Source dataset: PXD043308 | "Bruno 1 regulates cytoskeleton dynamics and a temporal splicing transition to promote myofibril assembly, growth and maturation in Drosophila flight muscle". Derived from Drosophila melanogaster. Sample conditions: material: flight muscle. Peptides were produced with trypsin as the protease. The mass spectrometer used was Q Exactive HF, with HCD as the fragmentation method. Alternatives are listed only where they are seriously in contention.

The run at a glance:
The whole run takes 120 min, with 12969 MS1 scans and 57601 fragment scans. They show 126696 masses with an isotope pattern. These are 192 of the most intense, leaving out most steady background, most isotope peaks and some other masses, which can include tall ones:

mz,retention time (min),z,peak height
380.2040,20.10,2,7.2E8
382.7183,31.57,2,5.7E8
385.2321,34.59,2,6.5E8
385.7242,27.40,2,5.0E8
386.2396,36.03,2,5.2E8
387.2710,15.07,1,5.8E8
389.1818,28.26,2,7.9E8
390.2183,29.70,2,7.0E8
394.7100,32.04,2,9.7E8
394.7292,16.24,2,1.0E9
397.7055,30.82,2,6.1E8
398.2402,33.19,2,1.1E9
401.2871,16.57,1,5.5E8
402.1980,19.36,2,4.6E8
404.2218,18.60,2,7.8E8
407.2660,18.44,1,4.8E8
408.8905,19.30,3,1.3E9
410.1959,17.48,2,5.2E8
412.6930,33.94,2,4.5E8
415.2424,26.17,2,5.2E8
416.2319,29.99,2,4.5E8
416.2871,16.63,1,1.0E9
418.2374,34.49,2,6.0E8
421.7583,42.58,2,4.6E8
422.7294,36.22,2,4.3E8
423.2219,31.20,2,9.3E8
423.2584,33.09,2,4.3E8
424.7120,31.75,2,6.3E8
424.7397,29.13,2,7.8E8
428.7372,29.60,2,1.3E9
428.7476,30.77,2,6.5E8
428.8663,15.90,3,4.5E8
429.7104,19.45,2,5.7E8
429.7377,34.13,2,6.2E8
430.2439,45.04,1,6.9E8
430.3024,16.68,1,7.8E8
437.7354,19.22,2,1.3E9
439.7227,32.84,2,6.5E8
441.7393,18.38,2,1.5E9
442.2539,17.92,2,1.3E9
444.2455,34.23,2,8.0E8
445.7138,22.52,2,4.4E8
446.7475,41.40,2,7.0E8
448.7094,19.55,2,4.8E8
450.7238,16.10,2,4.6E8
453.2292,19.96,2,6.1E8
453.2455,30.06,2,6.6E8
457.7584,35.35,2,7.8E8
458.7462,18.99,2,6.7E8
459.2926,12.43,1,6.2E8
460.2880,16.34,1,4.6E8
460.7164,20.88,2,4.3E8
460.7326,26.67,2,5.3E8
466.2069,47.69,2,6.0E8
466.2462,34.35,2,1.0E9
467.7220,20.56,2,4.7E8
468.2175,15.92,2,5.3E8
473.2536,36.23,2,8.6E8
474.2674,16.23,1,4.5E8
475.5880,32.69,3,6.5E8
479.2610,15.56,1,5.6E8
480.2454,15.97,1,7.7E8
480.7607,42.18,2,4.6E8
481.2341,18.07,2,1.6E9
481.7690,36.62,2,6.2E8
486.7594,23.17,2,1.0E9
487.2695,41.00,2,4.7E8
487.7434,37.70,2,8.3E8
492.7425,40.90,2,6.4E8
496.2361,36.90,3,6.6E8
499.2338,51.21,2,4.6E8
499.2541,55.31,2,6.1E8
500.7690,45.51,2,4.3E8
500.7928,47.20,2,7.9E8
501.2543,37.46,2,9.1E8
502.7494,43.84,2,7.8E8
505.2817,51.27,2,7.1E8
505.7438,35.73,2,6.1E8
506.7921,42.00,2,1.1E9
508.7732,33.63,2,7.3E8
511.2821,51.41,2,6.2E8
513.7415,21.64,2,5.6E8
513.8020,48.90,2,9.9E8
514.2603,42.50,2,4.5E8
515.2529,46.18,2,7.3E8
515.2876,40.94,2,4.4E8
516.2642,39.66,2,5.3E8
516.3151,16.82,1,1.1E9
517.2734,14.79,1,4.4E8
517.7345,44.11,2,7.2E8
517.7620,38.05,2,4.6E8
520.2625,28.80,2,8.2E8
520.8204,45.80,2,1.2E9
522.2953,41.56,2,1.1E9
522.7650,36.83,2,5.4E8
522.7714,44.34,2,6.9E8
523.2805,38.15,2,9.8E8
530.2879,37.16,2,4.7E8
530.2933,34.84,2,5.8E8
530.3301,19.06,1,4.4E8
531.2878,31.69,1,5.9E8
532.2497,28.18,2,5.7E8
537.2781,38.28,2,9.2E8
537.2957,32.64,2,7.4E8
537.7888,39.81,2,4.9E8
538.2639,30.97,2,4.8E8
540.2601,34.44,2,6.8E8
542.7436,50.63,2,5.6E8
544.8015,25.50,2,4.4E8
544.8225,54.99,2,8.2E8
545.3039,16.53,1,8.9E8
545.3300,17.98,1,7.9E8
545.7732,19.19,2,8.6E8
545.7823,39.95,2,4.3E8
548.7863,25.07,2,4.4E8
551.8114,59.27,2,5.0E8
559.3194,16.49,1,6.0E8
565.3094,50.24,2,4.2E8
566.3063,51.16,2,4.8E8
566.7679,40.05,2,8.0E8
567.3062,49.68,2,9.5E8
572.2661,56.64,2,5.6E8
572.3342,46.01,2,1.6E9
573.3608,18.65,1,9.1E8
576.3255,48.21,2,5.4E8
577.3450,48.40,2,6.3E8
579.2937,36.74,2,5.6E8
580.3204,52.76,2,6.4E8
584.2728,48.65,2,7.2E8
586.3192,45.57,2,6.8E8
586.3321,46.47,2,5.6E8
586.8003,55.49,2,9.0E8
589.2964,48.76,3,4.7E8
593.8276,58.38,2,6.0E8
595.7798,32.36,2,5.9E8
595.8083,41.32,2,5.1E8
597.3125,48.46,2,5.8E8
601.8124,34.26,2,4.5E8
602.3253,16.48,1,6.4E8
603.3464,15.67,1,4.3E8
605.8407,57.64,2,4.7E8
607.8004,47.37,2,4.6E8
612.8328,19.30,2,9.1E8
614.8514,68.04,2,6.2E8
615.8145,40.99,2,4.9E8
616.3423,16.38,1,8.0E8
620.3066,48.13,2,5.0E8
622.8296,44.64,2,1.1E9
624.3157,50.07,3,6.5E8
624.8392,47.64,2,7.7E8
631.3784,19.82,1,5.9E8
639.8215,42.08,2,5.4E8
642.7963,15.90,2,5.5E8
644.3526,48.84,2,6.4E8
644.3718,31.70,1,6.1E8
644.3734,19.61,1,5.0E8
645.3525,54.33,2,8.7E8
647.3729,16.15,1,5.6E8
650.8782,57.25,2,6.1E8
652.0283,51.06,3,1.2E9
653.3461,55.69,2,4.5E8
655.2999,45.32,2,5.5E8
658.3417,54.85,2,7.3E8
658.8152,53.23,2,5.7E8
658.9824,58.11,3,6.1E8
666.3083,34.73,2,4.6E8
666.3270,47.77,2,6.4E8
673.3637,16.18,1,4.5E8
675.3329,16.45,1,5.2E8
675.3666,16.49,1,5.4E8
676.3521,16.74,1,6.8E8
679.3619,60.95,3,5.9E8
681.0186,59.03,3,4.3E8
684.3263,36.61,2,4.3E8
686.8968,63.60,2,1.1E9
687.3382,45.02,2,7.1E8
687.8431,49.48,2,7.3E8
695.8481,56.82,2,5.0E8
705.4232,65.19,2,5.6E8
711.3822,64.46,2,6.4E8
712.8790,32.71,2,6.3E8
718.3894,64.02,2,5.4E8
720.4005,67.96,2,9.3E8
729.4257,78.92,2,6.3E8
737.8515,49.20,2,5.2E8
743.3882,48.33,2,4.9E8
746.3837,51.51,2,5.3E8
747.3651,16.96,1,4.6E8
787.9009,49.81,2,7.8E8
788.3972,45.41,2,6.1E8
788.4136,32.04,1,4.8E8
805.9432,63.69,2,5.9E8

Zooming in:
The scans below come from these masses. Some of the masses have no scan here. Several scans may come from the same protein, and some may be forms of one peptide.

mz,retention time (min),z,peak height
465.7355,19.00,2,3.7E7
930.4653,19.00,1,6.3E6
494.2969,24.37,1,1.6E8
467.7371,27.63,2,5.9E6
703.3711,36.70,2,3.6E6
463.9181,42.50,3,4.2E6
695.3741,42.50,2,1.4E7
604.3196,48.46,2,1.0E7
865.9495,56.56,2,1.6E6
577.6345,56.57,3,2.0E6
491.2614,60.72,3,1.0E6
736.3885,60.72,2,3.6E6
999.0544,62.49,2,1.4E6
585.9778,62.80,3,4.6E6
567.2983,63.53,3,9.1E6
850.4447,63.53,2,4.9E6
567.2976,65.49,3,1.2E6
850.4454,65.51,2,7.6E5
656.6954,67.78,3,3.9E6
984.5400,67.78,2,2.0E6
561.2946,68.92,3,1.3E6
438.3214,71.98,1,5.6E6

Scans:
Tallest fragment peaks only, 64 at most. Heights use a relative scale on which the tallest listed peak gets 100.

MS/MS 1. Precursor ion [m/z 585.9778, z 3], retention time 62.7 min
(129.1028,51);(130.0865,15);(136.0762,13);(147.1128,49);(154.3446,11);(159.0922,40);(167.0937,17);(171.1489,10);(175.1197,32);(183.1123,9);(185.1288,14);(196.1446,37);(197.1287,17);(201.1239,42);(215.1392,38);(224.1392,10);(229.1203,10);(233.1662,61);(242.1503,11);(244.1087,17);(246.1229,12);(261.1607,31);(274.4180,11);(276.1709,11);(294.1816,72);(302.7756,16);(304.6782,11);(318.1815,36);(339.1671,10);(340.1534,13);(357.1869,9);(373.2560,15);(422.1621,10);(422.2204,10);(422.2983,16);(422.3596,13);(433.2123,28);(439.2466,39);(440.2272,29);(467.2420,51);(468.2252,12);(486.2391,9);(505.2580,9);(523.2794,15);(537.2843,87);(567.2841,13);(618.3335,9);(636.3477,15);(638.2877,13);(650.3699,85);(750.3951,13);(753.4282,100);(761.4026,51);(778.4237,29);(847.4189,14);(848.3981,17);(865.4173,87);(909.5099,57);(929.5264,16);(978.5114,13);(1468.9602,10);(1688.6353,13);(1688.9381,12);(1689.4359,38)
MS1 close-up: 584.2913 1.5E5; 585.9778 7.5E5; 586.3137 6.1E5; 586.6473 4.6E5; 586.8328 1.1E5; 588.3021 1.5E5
Annotated peaks: y4+ (537.28), b7+ (865.42), y5+ (650.37), y2+ (294.18), y1-H2O+ (129.10), y6-NH3+ (761.40), y1+ (147.11), imm W (159.09), y6+ (778.42), b7++ (433.21), b7-NH3+ (848.40), y1-NH3+ (130.09), b5+ (636.35), b7-H2O+ (847.42), b6+ (750.40), b8+ (978.51), y2-H2O+ (276.17), b3+ (422.22), b5-H2O+ (618.33), b4-H2O+ (505.26)
Likeliest peptide: LNH[Carbamidomethyl]TLNDLQIGWFK
Certainty: 65%
Other contenders: [Carbamidomethyl]-LNHTLNDLQIGWFK 10%; other 25%
The doubt is over which residue is modified.
Source protein: Aconitate hydratase, mitochondrial (mAcon1, Q9VIE8), if the peptide is right

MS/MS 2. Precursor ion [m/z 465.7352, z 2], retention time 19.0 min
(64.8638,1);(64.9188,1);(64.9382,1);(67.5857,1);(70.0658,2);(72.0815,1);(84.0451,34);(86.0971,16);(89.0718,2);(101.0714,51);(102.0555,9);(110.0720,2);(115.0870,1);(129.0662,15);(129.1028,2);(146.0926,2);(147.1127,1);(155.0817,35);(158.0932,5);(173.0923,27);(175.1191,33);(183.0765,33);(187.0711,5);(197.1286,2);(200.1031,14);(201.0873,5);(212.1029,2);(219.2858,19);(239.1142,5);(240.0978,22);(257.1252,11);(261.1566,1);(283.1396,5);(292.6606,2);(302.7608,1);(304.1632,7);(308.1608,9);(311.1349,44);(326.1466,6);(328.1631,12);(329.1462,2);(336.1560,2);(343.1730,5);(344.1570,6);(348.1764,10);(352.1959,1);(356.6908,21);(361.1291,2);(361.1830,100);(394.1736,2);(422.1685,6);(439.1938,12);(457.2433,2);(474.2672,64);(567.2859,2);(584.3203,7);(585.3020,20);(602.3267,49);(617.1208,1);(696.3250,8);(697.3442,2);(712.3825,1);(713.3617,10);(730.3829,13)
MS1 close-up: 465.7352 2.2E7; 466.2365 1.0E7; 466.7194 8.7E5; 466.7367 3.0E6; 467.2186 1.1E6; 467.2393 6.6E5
Annotated peaks: y3+ (361.18), y4+ (474.27), imm Q (101.07), y5+ (602.33), b3-H2O+ (311.13), imm E-H2O (84.05), y1+ (175.12), b2-H2O+ (183.08), a2+ (173.09), y6-H2O++ (356.69), y5-NH3+ (585.30), imm L/I (86.10), AQ internal (200.10), y6+ (730.38), b4-H2O+ (439.19), AQQ internal (328.16), QQ internal (257.13), y6-NH3+ (713.36), a1+ (102.06), y5-H2O+ (584.32), y2+ (304.16), y3-NH3+ (344.16), y3-H2O+ (343.17), y1-NH3+ (158.09), b2+ (201.09), GE internal (187.07), y5-H2O++ (292.66), b3+ (329.15), y4-NH3+ (457.24)
Likeliest peptide: EAQQLGER
Certainty: 99%
Other contenders: none
Source protein: Isoform A of Arginine kinase 1 (Argk1, P48610-2)

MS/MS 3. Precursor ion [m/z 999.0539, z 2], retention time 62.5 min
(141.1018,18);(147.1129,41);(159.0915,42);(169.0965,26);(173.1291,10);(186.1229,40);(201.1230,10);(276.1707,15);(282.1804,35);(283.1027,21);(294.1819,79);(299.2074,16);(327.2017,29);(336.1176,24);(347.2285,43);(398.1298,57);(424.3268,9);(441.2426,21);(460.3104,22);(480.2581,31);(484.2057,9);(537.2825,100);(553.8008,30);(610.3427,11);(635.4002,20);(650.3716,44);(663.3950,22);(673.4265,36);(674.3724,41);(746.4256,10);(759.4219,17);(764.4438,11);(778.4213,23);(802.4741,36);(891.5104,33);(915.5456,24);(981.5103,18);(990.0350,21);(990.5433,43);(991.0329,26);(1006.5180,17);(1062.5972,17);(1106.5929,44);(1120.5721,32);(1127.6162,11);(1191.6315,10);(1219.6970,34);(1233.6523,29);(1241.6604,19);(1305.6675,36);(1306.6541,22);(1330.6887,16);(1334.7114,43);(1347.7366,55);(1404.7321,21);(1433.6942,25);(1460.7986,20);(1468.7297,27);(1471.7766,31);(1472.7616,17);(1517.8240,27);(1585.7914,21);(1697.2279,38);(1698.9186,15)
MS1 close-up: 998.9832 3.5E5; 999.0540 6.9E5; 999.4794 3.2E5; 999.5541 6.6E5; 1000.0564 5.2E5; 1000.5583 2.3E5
Annotated peaks: y4+ (537.28), y2+ (294.18), b11+ (1347.74), b9+ (1106.59), y5+ (650.37), y11+ (1334.71), precursor-NH3++ (990.54), imm W (159.09), b11++ (674.37), y1+ (147.11), b2-NH3+ (282.18), b10+ (1219.70), y7+ (891.51), y9+ (1120.57), y3+ (480.26), y12+ (1471.78), b9++ (553.80), y10+ (1233.65), b13+ (1517.82), y6+ (778.42), b5+ (663.40), precursor-H2O++ (990.04), y13+ (1585.79), b12+ (1460.80), a5+ (635.40), y8+ (1006.52), b13++ (759.42), b2+ (299.21), b11-NH3+ (1330.69), y2-H2O+ (276.17), y14+ (1698.92), b10++ (610.34), b6+ (764.44), b6-H2O+ (746.43)
Likeliest peptide: IK[Carbamidomethyl]LNHTLNDLQIGWFK
Certainty: 70%
Other contenders: other 30%
Source protein: Aconitate hydratase, mitochondrial (mAcon1, Q9VIE8), if the peptide is right

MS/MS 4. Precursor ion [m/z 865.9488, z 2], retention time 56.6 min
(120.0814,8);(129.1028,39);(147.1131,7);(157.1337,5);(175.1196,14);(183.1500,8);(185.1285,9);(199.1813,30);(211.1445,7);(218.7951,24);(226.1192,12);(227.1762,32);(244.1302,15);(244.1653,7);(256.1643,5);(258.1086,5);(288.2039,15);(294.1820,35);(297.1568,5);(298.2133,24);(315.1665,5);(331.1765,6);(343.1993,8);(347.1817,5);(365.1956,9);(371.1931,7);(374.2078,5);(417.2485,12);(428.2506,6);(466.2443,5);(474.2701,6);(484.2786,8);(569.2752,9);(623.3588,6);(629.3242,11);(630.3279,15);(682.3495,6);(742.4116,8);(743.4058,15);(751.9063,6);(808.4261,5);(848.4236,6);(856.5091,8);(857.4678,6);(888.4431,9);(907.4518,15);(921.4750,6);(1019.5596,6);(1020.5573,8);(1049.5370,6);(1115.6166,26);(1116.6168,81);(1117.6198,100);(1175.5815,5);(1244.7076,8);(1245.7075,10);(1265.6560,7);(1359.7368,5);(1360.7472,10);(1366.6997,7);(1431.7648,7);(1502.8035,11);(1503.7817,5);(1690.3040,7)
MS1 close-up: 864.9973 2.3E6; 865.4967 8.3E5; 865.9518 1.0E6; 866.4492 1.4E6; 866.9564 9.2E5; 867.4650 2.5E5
Annotated peaks: y1-H2O+ (129.10), y2+ (294.18), y4+ (569.28), b3+ (365.20), imm F (120.08), y1+ (147.11), y11+ (1366.70), y10+ (1265.66), b9+ (1049.54), y5+ (682.35), b8+ (921.48), y12+ (1503.78), b3-H2O+ (347.18), b4+ (466.24)
Likeliest peptide: LNHTLNDLQIGW[Dioxidation]FK
Certainty: 40%
Other contenders: other 60%
Source protein: Aconitate hydratase, mitochondrial (mAcon1, Q9VIE8), if the peptide is right

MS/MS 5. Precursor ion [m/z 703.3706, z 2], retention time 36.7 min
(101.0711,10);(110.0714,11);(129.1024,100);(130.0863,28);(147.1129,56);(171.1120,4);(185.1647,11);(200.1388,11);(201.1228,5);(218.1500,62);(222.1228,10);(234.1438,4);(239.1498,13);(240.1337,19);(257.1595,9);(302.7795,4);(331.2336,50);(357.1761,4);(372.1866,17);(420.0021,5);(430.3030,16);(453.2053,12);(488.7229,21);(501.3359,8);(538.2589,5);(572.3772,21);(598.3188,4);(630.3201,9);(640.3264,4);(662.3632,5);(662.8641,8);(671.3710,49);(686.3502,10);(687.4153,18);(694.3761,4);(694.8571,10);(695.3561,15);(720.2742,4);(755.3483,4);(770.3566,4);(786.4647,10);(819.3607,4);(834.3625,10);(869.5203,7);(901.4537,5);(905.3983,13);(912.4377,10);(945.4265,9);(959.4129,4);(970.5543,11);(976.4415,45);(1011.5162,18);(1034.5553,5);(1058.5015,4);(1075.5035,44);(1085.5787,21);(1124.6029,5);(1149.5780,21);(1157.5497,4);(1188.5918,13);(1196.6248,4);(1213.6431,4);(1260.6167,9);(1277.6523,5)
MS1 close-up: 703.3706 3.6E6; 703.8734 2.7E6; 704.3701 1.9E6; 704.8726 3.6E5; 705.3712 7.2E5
Annotated peaks: y1-H2O+ (129.10), y2+ (218.15), y1+ (147.11), y3+ (331.23), precursor-CH4SO++ (671.37), b9+ (976.44), b10+ (1075.50), y1-NH3+ (130.09), y11-CH4SO+ (1085.58), y6+ (572.38), y11+ (1149.58), b9++ (488.72), b2-NH3+ (240.13), b10-CH4SO+ (1011.52), b3+ (372.19), y4+ (430.30), precursor-NH3++ isotope (695.36), b2-H2O+ (239.15), b11+ (1188.59), b8+ (905.40), b8++ (453.21), y2-H2O+ (200.14), y10-CH4SO+ (970.55), b7+ (834.36), precursor-NH3++ (694.86), y8+ (786.46), b9-CH4SO+ (912.44), imm Q (101.07), b2+ (257.16), b12++ (630.32), y12-NH3+ (1260.62), y5+ (501.34), y2-NH3+ (201.12), y10+ (1034.56), y12+ (1277.65), b10++ (538.26), AV internal (171.11), y12-CH4SO+ (1213.64), precursor-H2O++ (694.38), VDAA internal (357.18), b9-NH3+ (959.41)
Likeliest peptide: KQDTM[Oxidation]VDAAVLAK
Certainty: 99%
Other contenders: none
Source protein: Isoform A of Arginine kinase 1 (Argk1, P48610-2) (or a close relative)

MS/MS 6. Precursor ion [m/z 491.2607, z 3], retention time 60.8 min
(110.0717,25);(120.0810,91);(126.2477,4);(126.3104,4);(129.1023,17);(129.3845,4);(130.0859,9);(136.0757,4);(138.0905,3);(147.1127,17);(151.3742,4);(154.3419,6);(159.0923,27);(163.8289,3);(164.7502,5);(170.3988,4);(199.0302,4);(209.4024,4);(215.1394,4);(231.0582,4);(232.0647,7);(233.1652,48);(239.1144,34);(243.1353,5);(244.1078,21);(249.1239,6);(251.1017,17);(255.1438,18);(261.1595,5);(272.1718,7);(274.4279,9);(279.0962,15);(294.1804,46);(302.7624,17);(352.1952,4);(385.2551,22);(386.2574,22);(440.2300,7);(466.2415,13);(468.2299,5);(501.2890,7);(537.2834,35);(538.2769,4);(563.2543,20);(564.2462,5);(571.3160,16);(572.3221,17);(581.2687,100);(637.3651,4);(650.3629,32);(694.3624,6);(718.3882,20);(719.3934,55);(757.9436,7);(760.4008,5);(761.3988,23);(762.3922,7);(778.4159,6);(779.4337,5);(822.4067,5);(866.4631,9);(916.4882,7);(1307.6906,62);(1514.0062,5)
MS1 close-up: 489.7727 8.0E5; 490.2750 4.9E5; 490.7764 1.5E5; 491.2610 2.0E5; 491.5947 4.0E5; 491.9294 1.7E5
Annotated peaks: b5+ (581.27), imm F (120.08), y2+ (294.18), y4+ (537.28), b2+ (239.11), y5+ (650.36), imm W (159.09), imm H (110.07), y6-NH3+ (761.40), GW internal (244.11), b5-H2O+ (563.25), y1-H2O+ (129.10), y1+ (147.11), b4+ (466.24), y1-NH3+ (130.09), y6+ (778.42), b6+ (694.36), b7+ (822.41), b5-NH3+ (564.25), b3+ (352.20), TL internal (215.14)
Likeliest peptide: HTLNDLQIGWFK
Certainty: 99%
Other contenders: none
Source protein: Aconitate hydratase, mitochondrial (mAcon1, Q9VIE8)

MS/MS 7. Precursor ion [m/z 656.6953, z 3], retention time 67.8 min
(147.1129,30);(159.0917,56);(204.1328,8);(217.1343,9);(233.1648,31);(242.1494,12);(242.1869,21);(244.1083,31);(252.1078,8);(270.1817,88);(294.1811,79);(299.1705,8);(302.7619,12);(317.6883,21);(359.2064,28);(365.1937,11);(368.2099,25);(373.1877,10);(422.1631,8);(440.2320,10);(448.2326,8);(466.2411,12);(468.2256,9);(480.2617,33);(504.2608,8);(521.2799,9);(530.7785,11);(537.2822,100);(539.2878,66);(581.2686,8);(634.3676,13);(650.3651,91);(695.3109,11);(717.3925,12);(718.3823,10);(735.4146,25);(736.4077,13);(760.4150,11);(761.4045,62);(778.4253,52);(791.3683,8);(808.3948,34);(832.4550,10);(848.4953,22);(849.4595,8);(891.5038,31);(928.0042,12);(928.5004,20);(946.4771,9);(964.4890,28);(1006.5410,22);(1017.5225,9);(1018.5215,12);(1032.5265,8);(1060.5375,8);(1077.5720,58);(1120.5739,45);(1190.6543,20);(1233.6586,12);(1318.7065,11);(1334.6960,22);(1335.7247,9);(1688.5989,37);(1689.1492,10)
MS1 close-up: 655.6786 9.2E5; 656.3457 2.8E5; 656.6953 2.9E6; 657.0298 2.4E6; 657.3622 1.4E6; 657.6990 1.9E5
Relative to scan 6, the neutral mass is about 496.30 Da heavier. Shared peaks include scan 6's y1+, y2+, y4+, y5+ and y6+. Moved by the same mass: that scan's b2+ to 735.41 (b6+ here), b3+ to 848.50 (b7+ here), b5+ to 1077.57 (b9+ here), b6+ to 1190.65 (b10+ here), b7+ to 1318.71 (b11+ here).
Annotated peaks: y4+ (537.28), y5+ (650.37), b2+ (270.18), y2+ (294.18), b9++ (539.29), y6-NH3+ (761.40), b9+ (1077.57), imm W (159.09), y6+ (778.43), y9+ (1120.57), y3+ (480.26), y7+ (891.50), GW internal (244.11), y1+ (147.11), b6-H2O++ (359.21), b6+ (735.41), b6++ (368.21), y11+ (1334.70), b7+ (848.50), y8+ (1006.54), b5++ (317.69), a2+ (242.19), b10+ (1190.65), y15++ isotope (928.50), b5+ (634.37), b13-NH3++ (736.41), LNHT internal (466.24), b6-H2O+ (717.39), y10+ (1233.66), y15++ (928.00), LQ internal (242.15), b11+ (1318.71), LNH internal (365.19), b9-NH3++ (530.78), b6-NH3+ (718.38), K[Formyl]LNH internal (521.28), NH internal (252.11), b9-NH3+ (1060.54), QIG internal (299.17), IGWF internal (504.26)
Likeliest peptide: IK[Formyl]LNHTLNDLQIGWFK
Certainty: 85%
Other contenders: other 15%
Source protein: Aconitate hydratase, mitochondrial (mAcon1, Q9VIE8)

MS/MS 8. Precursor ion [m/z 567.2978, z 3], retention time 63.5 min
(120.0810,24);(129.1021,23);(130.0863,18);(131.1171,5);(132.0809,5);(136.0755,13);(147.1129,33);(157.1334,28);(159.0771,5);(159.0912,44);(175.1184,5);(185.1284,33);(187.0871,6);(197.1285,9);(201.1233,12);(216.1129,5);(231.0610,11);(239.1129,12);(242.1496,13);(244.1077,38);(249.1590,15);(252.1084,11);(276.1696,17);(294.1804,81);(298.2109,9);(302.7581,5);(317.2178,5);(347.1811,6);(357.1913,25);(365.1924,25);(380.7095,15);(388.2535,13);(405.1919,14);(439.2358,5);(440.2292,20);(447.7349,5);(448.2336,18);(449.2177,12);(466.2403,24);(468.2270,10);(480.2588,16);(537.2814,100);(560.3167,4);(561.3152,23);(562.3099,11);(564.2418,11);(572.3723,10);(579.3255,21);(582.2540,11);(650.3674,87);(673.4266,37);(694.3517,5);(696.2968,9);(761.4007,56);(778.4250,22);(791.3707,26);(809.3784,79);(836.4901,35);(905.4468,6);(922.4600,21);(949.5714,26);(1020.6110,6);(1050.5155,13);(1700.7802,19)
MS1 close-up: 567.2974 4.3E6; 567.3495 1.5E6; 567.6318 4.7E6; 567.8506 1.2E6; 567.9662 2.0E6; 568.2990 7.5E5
Relative to scan 6, the neutral mass is about 228.11 Da heavier. The peaks in common include scan 6's y1+, y2+, y4+, y5+ and y6+. Moved by the same mass: that scan's b4+ to 694.35 (b6+ here), b5+ to 809.38 (b7+ here), b6+ to 922.46 (b8+ here), b7+ to 1050.52 (b9+ here).
Annotated peaks: y4+ (537.28), y5+ (650.37), y2+ (294.18), b7+ (809.38), y6-NH3+ (761.40), imm W (159.09), GW internal (244.11), y1+ (147.11), b7-H2O+ (791.37), IGW internal (357.19), b3+ (365.19), b4+ (466.24), imm F (120.08), b5-H2O+ (561.32), y1-H2O+ (129.10), y6+ (778.43), b8+ (922.46), b5+ (579.33), y1-NH3+ (130.09), b4-H2O+ (448.23), y2-H2O+ (276.17), y3+ (480.26), b7++ (405.19), b9+ (1050.52), LQ internal (242.15), HT internal (239.11), b4-NH3+ (449.22), N[Deamidated]D internal (231.06), NH internal (252.11), b3-H2O+ (347.18), GW-CO internal (216.11), b6+ (694.35)
Likeliest peptide: LNHTLN[Deamidated]DLQIGWFK
Certainty: 99%
Other contenders: none
Source protein: Aconitate hydratase, mitochondrial (mAcon1, Q9VIE8)

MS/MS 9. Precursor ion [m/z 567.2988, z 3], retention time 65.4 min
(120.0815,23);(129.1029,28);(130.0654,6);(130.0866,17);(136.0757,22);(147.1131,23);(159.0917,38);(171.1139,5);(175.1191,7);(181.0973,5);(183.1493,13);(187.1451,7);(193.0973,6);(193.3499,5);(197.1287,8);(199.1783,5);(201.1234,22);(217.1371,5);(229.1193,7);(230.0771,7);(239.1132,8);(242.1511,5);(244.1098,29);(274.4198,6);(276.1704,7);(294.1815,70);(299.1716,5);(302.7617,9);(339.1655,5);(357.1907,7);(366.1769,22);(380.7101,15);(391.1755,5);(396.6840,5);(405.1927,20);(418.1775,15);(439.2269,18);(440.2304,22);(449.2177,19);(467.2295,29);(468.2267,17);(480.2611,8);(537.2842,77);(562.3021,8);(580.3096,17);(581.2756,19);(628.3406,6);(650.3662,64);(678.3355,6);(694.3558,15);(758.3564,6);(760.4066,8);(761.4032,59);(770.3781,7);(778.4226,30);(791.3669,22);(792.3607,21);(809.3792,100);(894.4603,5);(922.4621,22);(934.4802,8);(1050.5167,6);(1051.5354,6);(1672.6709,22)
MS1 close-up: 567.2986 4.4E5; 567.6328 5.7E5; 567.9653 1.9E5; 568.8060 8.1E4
Same precursor as scan 8, but 2 min later. A modification may sit on another residue here, which would move the fragments between the two sites. Shared peaks include scan 8's b8+, b9+, y1+, y2+, y3+, y4+, y5+ and y6+.
Annotated peaks: b7+ (809.38), y4+ (537.28), y2+ (294.18), y5+ (650.37), y6-NH3+ (761.40), imm W (159.09), y6+ (778.42), GW internal (244.11), b4+ (467.23), y1-H2O+ (129.10), imm F (120.08), y1+ (147.11), a2+ (201.12), b3+ (366.18), b7-H2O+ (791.37), b8+ (922.46), b7-NH3+ (792.36), b7++ (405.19), b4-H2O+ (449.22), a4+ (439.23), b5+ (580.31), y1-NH3+ (130.09), b6+ (694.36), y3+ (480.26), b5-H2O+ (562.30), HT internal (239.11), y2-H2O+ (276.17), IGW internal (357.19), ND internal (230.08), b2+ (229.12), b9+ (1050.52), IG internal (171.11), b7-NH3++ (396.68), QIG internal (299.17), LQ internal (242.15), GWF internal (391.18), b6-NH3++ (339.17)
Likeliest peptide: LN[Deamidated]HTLNDLQIGWFK
Certainty: 95%
Other contenders: none
Source protein: Aconitate hydratase, mitochondrial (mAcon1, Q9VIE8)

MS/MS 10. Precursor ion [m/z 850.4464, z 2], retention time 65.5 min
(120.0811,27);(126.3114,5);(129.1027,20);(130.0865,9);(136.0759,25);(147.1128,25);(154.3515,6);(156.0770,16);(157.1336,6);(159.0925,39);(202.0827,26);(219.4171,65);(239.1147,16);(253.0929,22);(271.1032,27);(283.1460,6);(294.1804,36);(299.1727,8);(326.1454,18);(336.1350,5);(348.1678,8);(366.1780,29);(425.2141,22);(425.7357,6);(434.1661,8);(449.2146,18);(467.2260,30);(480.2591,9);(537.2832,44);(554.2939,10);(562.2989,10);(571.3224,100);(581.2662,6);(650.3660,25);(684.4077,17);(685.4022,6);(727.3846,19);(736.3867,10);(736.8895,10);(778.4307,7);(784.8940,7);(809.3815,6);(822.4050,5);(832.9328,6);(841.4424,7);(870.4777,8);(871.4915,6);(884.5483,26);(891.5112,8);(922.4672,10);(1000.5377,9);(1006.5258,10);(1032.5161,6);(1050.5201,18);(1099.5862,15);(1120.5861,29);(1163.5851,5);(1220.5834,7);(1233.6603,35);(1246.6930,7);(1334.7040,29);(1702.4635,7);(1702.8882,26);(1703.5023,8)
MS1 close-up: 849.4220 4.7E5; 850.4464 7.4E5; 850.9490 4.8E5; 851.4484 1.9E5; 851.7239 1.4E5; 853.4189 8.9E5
The same neutral mass as scan 9, at another charge and at about the same time. The peaks in common include that scan's b8+, b9+, y1+, y2+, y3+, y4+, y5+ and y6+.
Annotated peaks: y4+ (537.28), imm W (159.09), y2+ (294.18), y10+ (1233.66), b4+ (467.23), b3+ (366.18), y9+ (1120.59), y11+ (1334.70), imm F (120.08), y5+ (650.37), y1+ (147.11), N[Deamidated]H internal (253.09), y1-H2O+ (129.10), y12-H2O++ (727.38), b4-H2O+ (449.21), b9+ (1050.52), HT internal (239.11), y12++ isotope (736.89), y8+ (1006.53), b8+ (922.47), b5-H2O+ (562.30), y12++ (736.39), y1-NH3+ (130.09), y3+ (480.26), y7+ (891.51), QIG internal (299.17), b3-H2O+ (348.17), precursor-H2O++ (841.44), y6+ (778.43), y13-H2O++ (784.89), b9-H2O+ (1032.52), b7+ (809.38), b10+ (1163.59)
Likeliest peptide: LN[Deamidated]HTLNDLQIGWFK
Certainty: 98%
Other contenders: none
Source protein: Aconitate hydratase, mitochondrial (mAcon1, Q9VIE8)

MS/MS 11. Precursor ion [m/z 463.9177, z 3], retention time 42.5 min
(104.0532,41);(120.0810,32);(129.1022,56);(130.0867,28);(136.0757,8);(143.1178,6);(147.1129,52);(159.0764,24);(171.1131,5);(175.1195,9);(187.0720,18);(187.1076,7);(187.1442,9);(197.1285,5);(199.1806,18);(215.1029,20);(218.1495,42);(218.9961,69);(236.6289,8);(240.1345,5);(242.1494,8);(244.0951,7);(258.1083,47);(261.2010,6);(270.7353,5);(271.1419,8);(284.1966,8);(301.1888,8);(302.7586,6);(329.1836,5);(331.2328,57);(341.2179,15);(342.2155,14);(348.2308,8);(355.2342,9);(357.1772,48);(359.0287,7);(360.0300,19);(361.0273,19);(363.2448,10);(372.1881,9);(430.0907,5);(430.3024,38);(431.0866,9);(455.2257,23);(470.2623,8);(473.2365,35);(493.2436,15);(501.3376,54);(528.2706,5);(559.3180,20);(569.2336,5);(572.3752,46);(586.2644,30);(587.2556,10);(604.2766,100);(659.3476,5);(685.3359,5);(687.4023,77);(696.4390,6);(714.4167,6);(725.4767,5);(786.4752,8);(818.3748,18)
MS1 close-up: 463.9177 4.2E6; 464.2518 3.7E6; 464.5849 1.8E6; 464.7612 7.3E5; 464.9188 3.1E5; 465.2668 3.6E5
Relative to scan 5, the neutral mass is about 16.00 Da lighter. Shared peaks include scan 5's b3+, y1+, y2+, y3+, y4+, y5+, y6+ and y8+. Moved by the same mass: that scan's b7+ to 818.37.
Annotated peaks: b5+ (604.28), y7+ (687.40), y3+ (331.23), y1-H2O+ (129.10), y5+ (501.34), y1+ (147.11), VDAA internal (357.18), DAA internal (258.11), y6+ (572.38), y2+ (218.15), imm M (104.05), y4+ (430.30), b4+ (473.24), b2-H2O++ (120.08), b5-H2O+ (586.26), y1-NH3+ (130.09), DA-CO internal (159.08), b4-H2O+ (455.23), VD internal (215.10), b7+ (818.37), DA internal (187.07), b5-NH3+ (587.26), AAVL internal (355.23), b3+ (372.19), AAV internal (242.15), y8+ (786.48), AVL internal (284.20), VD-CO internal (187.11), QD internal (244.10), AV-CO internal (143.12), b2-NH3+ (240.13), AV internal (171.11), b6-H2O+ (685.34)
Likeliest peptide: KQDTMVDAAVLAK
Certainty: 99%
Other contenders: none
Source protein: Isoform A of Arginine kinase 1 (Argk1, P48610-2) (or a close relative)

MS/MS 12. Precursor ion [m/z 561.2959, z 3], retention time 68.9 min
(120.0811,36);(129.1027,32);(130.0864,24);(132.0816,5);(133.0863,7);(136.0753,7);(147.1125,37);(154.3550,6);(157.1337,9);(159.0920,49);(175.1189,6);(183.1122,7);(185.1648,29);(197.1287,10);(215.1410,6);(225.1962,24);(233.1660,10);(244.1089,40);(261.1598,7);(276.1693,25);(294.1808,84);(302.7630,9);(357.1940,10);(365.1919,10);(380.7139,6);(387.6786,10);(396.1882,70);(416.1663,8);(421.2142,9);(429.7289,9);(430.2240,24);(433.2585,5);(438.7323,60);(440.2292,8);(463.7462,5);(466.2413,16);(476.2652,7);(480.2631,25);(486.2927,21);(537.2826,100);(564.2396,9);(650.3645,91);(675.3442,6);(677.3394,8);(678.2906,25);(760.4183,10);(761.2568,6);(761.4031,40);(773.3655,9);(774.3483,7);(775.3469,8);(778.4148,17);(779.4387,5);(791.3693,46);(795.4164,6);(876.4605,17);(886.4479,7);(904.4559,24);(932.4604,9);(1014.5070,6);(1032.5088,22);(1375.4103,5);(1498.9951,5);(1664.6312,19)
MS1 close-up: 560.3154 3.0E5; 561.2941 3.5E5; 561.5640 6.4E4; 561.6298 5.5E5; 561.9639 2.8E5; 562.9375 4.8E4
Compared with scan 8, the neutral mass is about 18.01 Da lighter. Shared peaks include scan 8's b3+, b4+, y1+, y2+, y3+, y4+ and y5+. Moved by the same mass, divided by the ion's charge: that scan's b7+ to 791.37, b7++ to 396.19, b8+ to 904.46, b9+ to 1032.51.
Annotated peaks: y4+ (537.28), y5+ (650.36), y2+ (294.18), b7++ (396.19), imm W (159.09), b7+ (791.37), y6-NH3+ (761.40), GW internal (244.11), y1+ (147.11), imm F (120.08), y1-H2O+ (129.10), y3+ (480.26), y2-H2O+ (276.17), y1-NH3+ (130.09), b8+ (904.46), b9+ (1032.51), a8+ (876.46), b4+ (466.24), IGW internal (357.19), b7-NH3++ (387.68), b3+ (365.19), TL-H2O internal (197.13), b7-H2O+ (773.37), b8-H2O+ (886.45), b7-NH3+ (774.35), b9-H2O+ (1014.51), TL internal (215.14)
Likeliest peptide: LNHTLN[Ammonia-loss]DLQIGWFK
Certainty: 70%
Other contenders: other 30%
Source protein: Aconitate hydratase, mitochondrial (mAcon1, Q9VIE8), if the peptide is right

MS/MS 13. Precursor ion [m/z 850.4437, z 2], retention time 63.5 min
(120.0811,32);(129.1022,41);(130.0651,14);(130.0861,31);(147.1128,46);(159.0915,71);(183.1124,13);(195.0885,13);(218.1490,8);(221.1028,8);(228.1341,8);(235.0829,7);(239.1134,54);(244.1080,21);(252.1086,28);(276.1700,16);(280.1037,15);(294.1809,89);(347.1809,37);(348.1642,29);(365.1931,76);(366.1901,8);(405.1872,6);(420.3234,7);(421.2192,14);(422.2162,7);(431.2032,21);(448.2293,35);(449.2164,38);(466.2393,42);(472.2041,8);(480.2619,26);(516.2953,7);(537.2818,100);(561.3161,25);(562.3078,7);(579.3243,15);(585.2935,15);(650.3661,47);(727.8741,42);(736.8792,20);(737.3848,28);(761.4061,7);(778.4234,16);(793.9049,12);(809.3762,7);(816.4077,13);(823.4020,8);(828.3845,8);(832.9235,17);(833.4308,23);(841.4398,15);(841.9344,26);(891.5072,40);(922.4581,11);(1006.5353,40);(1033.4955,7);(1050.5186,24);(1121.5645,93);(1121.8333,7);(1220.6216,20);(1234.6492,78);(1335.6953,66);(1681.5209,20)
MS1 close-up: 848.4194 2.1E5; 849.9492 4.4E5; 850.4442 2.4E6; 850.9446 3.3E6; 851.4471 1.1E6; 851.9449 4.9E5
The same neutral mass as scan 8, at another charge and at about the same time. The peaks in common include that scan's b8+, b9+, y1+, y2+, y3+, y4+, y5+ and y6+.
Annotated peaks: y4+ (537.28), y9+ (1121.56), y2+ (294.18), y10+ (1234.65), b3+ (365.19), imm W (159.09), y11+ (1335.70), HT internal (239.11), y5+ (650.37), y1+ (147.11), b4+ (466.24), y12-H2O++ (727.87), y1-H2O+ (129.10), y7+ (891.51), y8+ (1006.54), b4-NH3+ (449.22), b3-H2O+ (347.18), b4-H2O+ (448.23), imm F (120.08), y1-NH3+ (130.09), b3-NH3+ (348.16), y12++ isotope (737.38), NH internal (252.11), y3+ (480.26), precursor-NH3++ (841.93), b5-H2O+ (561.32), b9+ (1050.52), GW internal (244.11), b11+ (1220.62), y12++ (736.88), y2-H2O+ (276.17), y6+ (778.42), precursor-H2O++ (841.44), b5+ (579.32), y13++ (793.90), b8+ (922.46), N[Deamidated]DLQ internal (472.20), HT-H2O internal (221.10), b2+ (228.13), b7+ (809.38), b9-NH3+ (1033.50)
Likeliest peptide: LNHTLN[Deamidated]DLQIGWFK
Certainty: 99%
Other contenders: none
Source protein: Aconitate hydratase, mitochondrial (mAcon1, Q9VIE8)

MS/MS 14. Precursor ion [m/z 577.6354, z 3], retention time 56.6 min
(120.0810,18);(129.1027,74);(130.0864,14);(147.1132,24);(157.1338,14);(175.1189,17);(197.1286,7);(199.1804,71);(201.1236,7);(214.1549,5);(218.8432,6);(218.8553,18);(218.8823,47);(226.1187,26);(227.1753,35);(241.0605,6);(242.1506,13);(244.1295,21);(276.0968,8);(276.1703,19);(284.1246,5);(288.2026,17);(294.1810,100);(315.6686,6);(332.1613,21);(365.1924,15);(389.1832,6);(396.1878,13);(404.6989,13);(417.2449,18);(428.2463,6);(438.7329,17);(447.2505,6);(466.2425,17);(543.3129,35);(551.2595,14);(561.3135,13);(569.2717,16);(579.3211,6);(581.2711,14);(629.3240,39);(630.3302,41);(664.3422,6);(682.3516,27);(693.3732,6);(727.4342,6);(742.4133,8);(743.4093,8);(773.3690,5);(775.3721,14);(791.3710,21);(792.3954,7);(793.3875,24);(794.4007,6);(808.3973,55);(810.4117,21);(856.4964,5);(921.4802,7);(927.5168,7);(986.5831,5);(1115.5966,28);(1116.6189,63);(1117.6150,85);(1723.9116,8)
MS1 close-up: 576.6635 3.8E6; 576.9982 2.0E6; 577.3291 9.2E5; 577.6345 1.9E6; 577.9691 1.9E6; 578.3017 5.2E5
Relative to scan 13, this peptide measures about 31.01 Da heavier. Recurring here: that scan's b3+, b4+, b5+, y1+ and y2+.
Annotated peaks: y2+ (294.18), y1-H2O+ (129.10), b7+ (808.40), y5+ (682.35), y1+ (147.11), y6-NH3+ (793.39), y6+ (810.41), b7-NH3+ (791.37), y2-H2O+ (276.17), imm F (120.08), b4+ (466.24), y4+ (569.27), b3+ (365.19), y1-NH3+ (130.09), y4-H2O+ (551.26), b7++ (404.70), b5-H2O+ (561.31), b7-NH3++ (396.19), b8+ (921.48), b6+ (693.37), b5+ (579.32), IGW[Dioxidation] internal (389.18)
Likeliest peptide: LNHTLNDLQIGW[Dioxidation]FK
Certainty: 90%
Other contenders: none
Source protein: Aconitate hydratase, mitochondrial (mAcon1, Q9VIE8)

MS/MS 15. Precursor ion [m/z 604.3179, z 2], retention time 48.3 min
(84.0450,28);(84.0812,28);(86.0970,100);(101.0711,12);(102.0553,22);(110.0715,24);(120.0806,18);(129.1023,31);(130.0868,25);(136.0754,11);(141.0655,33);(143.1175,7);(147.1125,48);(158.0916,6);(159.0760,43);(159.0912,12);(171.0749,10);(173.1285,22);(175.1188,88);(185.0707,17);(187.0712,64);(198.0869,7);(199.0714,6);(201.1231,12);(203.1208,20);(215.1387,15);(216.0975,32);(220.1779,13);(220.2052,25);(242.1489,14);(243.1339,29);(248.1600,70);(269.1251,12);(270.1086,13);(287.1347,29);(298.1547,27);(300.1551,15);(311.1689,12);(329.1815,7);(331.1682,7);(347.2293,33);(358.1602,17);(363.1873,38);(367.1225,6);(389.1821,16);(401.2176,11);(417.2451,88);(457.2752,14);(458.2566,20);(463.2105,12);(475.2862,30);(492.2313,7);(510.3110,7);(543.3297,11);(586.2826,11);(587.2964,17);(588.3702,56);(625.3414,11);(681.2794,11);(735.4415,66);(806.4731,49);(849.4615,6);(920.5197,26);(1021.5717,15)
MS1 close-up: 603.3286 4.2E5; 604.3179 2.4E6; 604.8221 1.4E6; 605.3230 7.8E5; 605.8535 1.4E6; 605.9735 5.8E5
Annotated peaks: imm L/I (86.10), y6+ (735.44), b2+ (187.07), y5+ (588.37), y7+ (806.47), y1+ (147.11), a2+ (159.08), y3+ (347.23), y1-H2O+ (129.10), y4+ (475.29), TNA internal (287.13), imm E-H2O (84.05), imm K-NH3 (84.08), y8+ (920.52), y1-NH3+ (130.09), imm E (102.06), y4-NH3+ (458.26), imm F (120.08), y9+ (1021.57), y4-H2O+ (457.28), b3-H2O+ (270.11), TNA-H2O internal (269.13), IQS-H2O internal (311.17), imm Q (101.07), IQS internal (329.18)
Likeliest peptide: GETNAFIQSIK
Certainty: 99%
Other contenders: none
Source protein: Isoform A of Arginine kinase 1 (Argk1, P48610-2)

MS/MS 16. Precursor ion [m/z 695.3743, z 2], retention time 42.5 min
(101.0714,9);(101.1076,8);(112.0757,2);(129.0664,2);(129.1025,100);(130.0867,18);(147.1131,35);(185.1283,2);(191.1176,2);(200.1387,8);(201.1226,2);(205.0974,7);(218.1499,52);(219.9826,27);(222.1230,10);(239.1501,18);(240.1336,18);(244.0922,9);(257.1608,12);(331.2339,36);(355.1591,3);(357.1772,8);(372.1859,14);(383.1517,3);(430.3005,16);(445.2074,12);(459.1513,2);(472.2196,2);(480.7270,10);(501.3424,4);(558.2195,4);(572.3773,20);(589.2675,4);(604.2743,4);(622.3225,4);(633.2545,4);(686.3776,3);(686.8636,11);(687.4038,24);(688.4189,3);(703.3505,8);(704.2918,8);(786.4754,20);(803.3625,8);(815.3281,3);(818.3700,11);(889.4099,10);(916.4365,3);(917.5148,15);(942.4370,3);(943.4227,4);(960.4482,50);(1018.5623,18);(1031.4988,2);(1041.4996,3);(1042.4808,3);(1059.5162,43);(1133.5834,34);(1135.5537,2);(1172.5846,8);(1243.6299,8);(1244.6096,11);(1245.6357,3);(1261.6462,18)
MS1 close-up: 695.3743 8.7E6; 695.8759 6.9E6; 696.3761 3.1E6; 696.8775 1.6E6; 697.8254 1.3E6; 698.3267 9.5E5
Same neutral mass as scan 11, at another charge and at about the same time. Recurring here: that scan's y1+, y2+, y3+, y4+, y5+, y6+, y7+ and y8+.
Annotated peaks: y1-H2O+ (129.10), y2+ (218.15), b9+ (960.45), b10+ (1059.52), y3+ (331.23), y1+ (147.11), y11+ (1133.58), y7+ (687.40), y6+ (572.38), y8+ (786.48), y10+ (1018.56), y12+ (1261.65), y1-NH3+ (130.09), b2-H2O+ (239.15), b2-NH3+ (240.13), y4+ (430.30), y9+ (917.51), b3+ (372.19), b8++ (445.21), b2+ (257.16), b7+ (818.37), y12-NH3+ (1244.61), precursor-NH3++ (686.86), b8+ (889.41), b9++ (480.73), imm Q (101.07), QD internal (244.09), b12+ (1243.63), a1+ (101.11), VDAA internal (357.18), y2-H2O+ (200.14), b6+ (703.35), b5+ (604.27), b12++ (622.32), b9-NH3+ (943.42), y5+ (501.34), b9-H2O+ (942.44), b3-NH3+ (355.16), b10-NH3+ (1042.48), precursor-H2O++ (686.38), b10-H2O+ (1041.50), LA internal (185.13), b9-NH3++ (472.22), y2-NH3+ (201.12)
Likeliest peptide: KQDTMVDAAVLAK
Certainty: 99%
Other contenders: none
Source protein: Isoform A of Arginine kinase 1 (Argk1, P48610-2) (or a close relative)

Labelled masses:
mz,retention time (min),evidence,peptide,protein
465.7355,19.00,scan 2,EAQQLGER,Argk1
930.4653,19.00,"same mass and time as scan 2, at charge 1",EAQQLGER,Argk1
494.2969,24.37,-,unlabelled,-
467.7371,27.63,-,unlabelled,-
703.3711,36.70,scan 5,KQDTM[Oxidation]VDAAVLAK,Argk1 (or a close relative)
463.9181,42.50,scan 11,KQDTMVDAAVLAK,Argk1 (or a close relative)
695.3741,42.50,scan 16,KQDTMVDAAVLAK,Argk1 (or a close relative)
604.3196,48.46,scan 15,GETNAFIQSIK,Argk1
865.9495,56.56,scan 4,LNHTLNDLQIGW[Dioxidation]FK (only a guess),"mAcon1, if the peptide is right"
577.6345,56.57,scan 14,LNHTLNDLQIGW[Dioxidation]FK,mAcon1
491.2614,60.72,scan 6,HTLNDLQIGWFK,mAcon1
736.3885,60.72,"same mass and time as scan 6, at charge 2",HTLNDLQIGWFK,mAcon1
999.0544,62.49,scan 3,IK[Carbamidomethyl]LNHTLNDLQIGWFK (uncertain),"mAcon1, if the peptide is right"
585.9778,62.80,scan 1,LNH[Carbamidomethyl]TLNDLQIGWFK (uncertain),"mAcon1, if the peptide is right"
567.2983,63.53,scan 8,LNHTLN[Deamidated]DLQIGWFK,mAcon1
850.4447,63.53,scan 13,LNHTLN[Deamidated]DLQIGWFK,mAcon1
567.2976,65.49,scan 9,LN[Deamidated]HTLNDLQIGWFK,mAcon1
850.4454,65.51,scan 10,LN[Deamidated]HTLNDLQIGWFK,mAcon1
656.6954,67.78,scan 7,IK[Formyl]LNHTLNDLQIGWFK,mAcon1
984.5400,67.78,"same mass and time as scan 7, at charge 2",IK[Formyl]LNHTLNDLQIGWFK,mAcon1
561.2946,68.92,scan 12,LNHTLN[Ammonia-loss]DLQIGWFK (uncertain),"mAcon1, if the peptide is right"
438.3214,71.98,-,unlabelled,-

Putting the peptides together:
- Scans 2, 5, 11, 15 and 16: 3 peptides of Isoform A of Arginine kinase 1 (Argk1, P48610-2). These scans cover residues 184-215 of its 562 residues. 1 of the peptides could also come from a close relative.
- Scans 6, 7, 8, 9, 10, 13 and 14: 3 peptides of Aconitate hydratase, mitochondrial (mAcon1, Q9VIE8). These scans cover residues 759-774 of its 787 residues. Scans 1, 3, 4 and 12 may belong here too.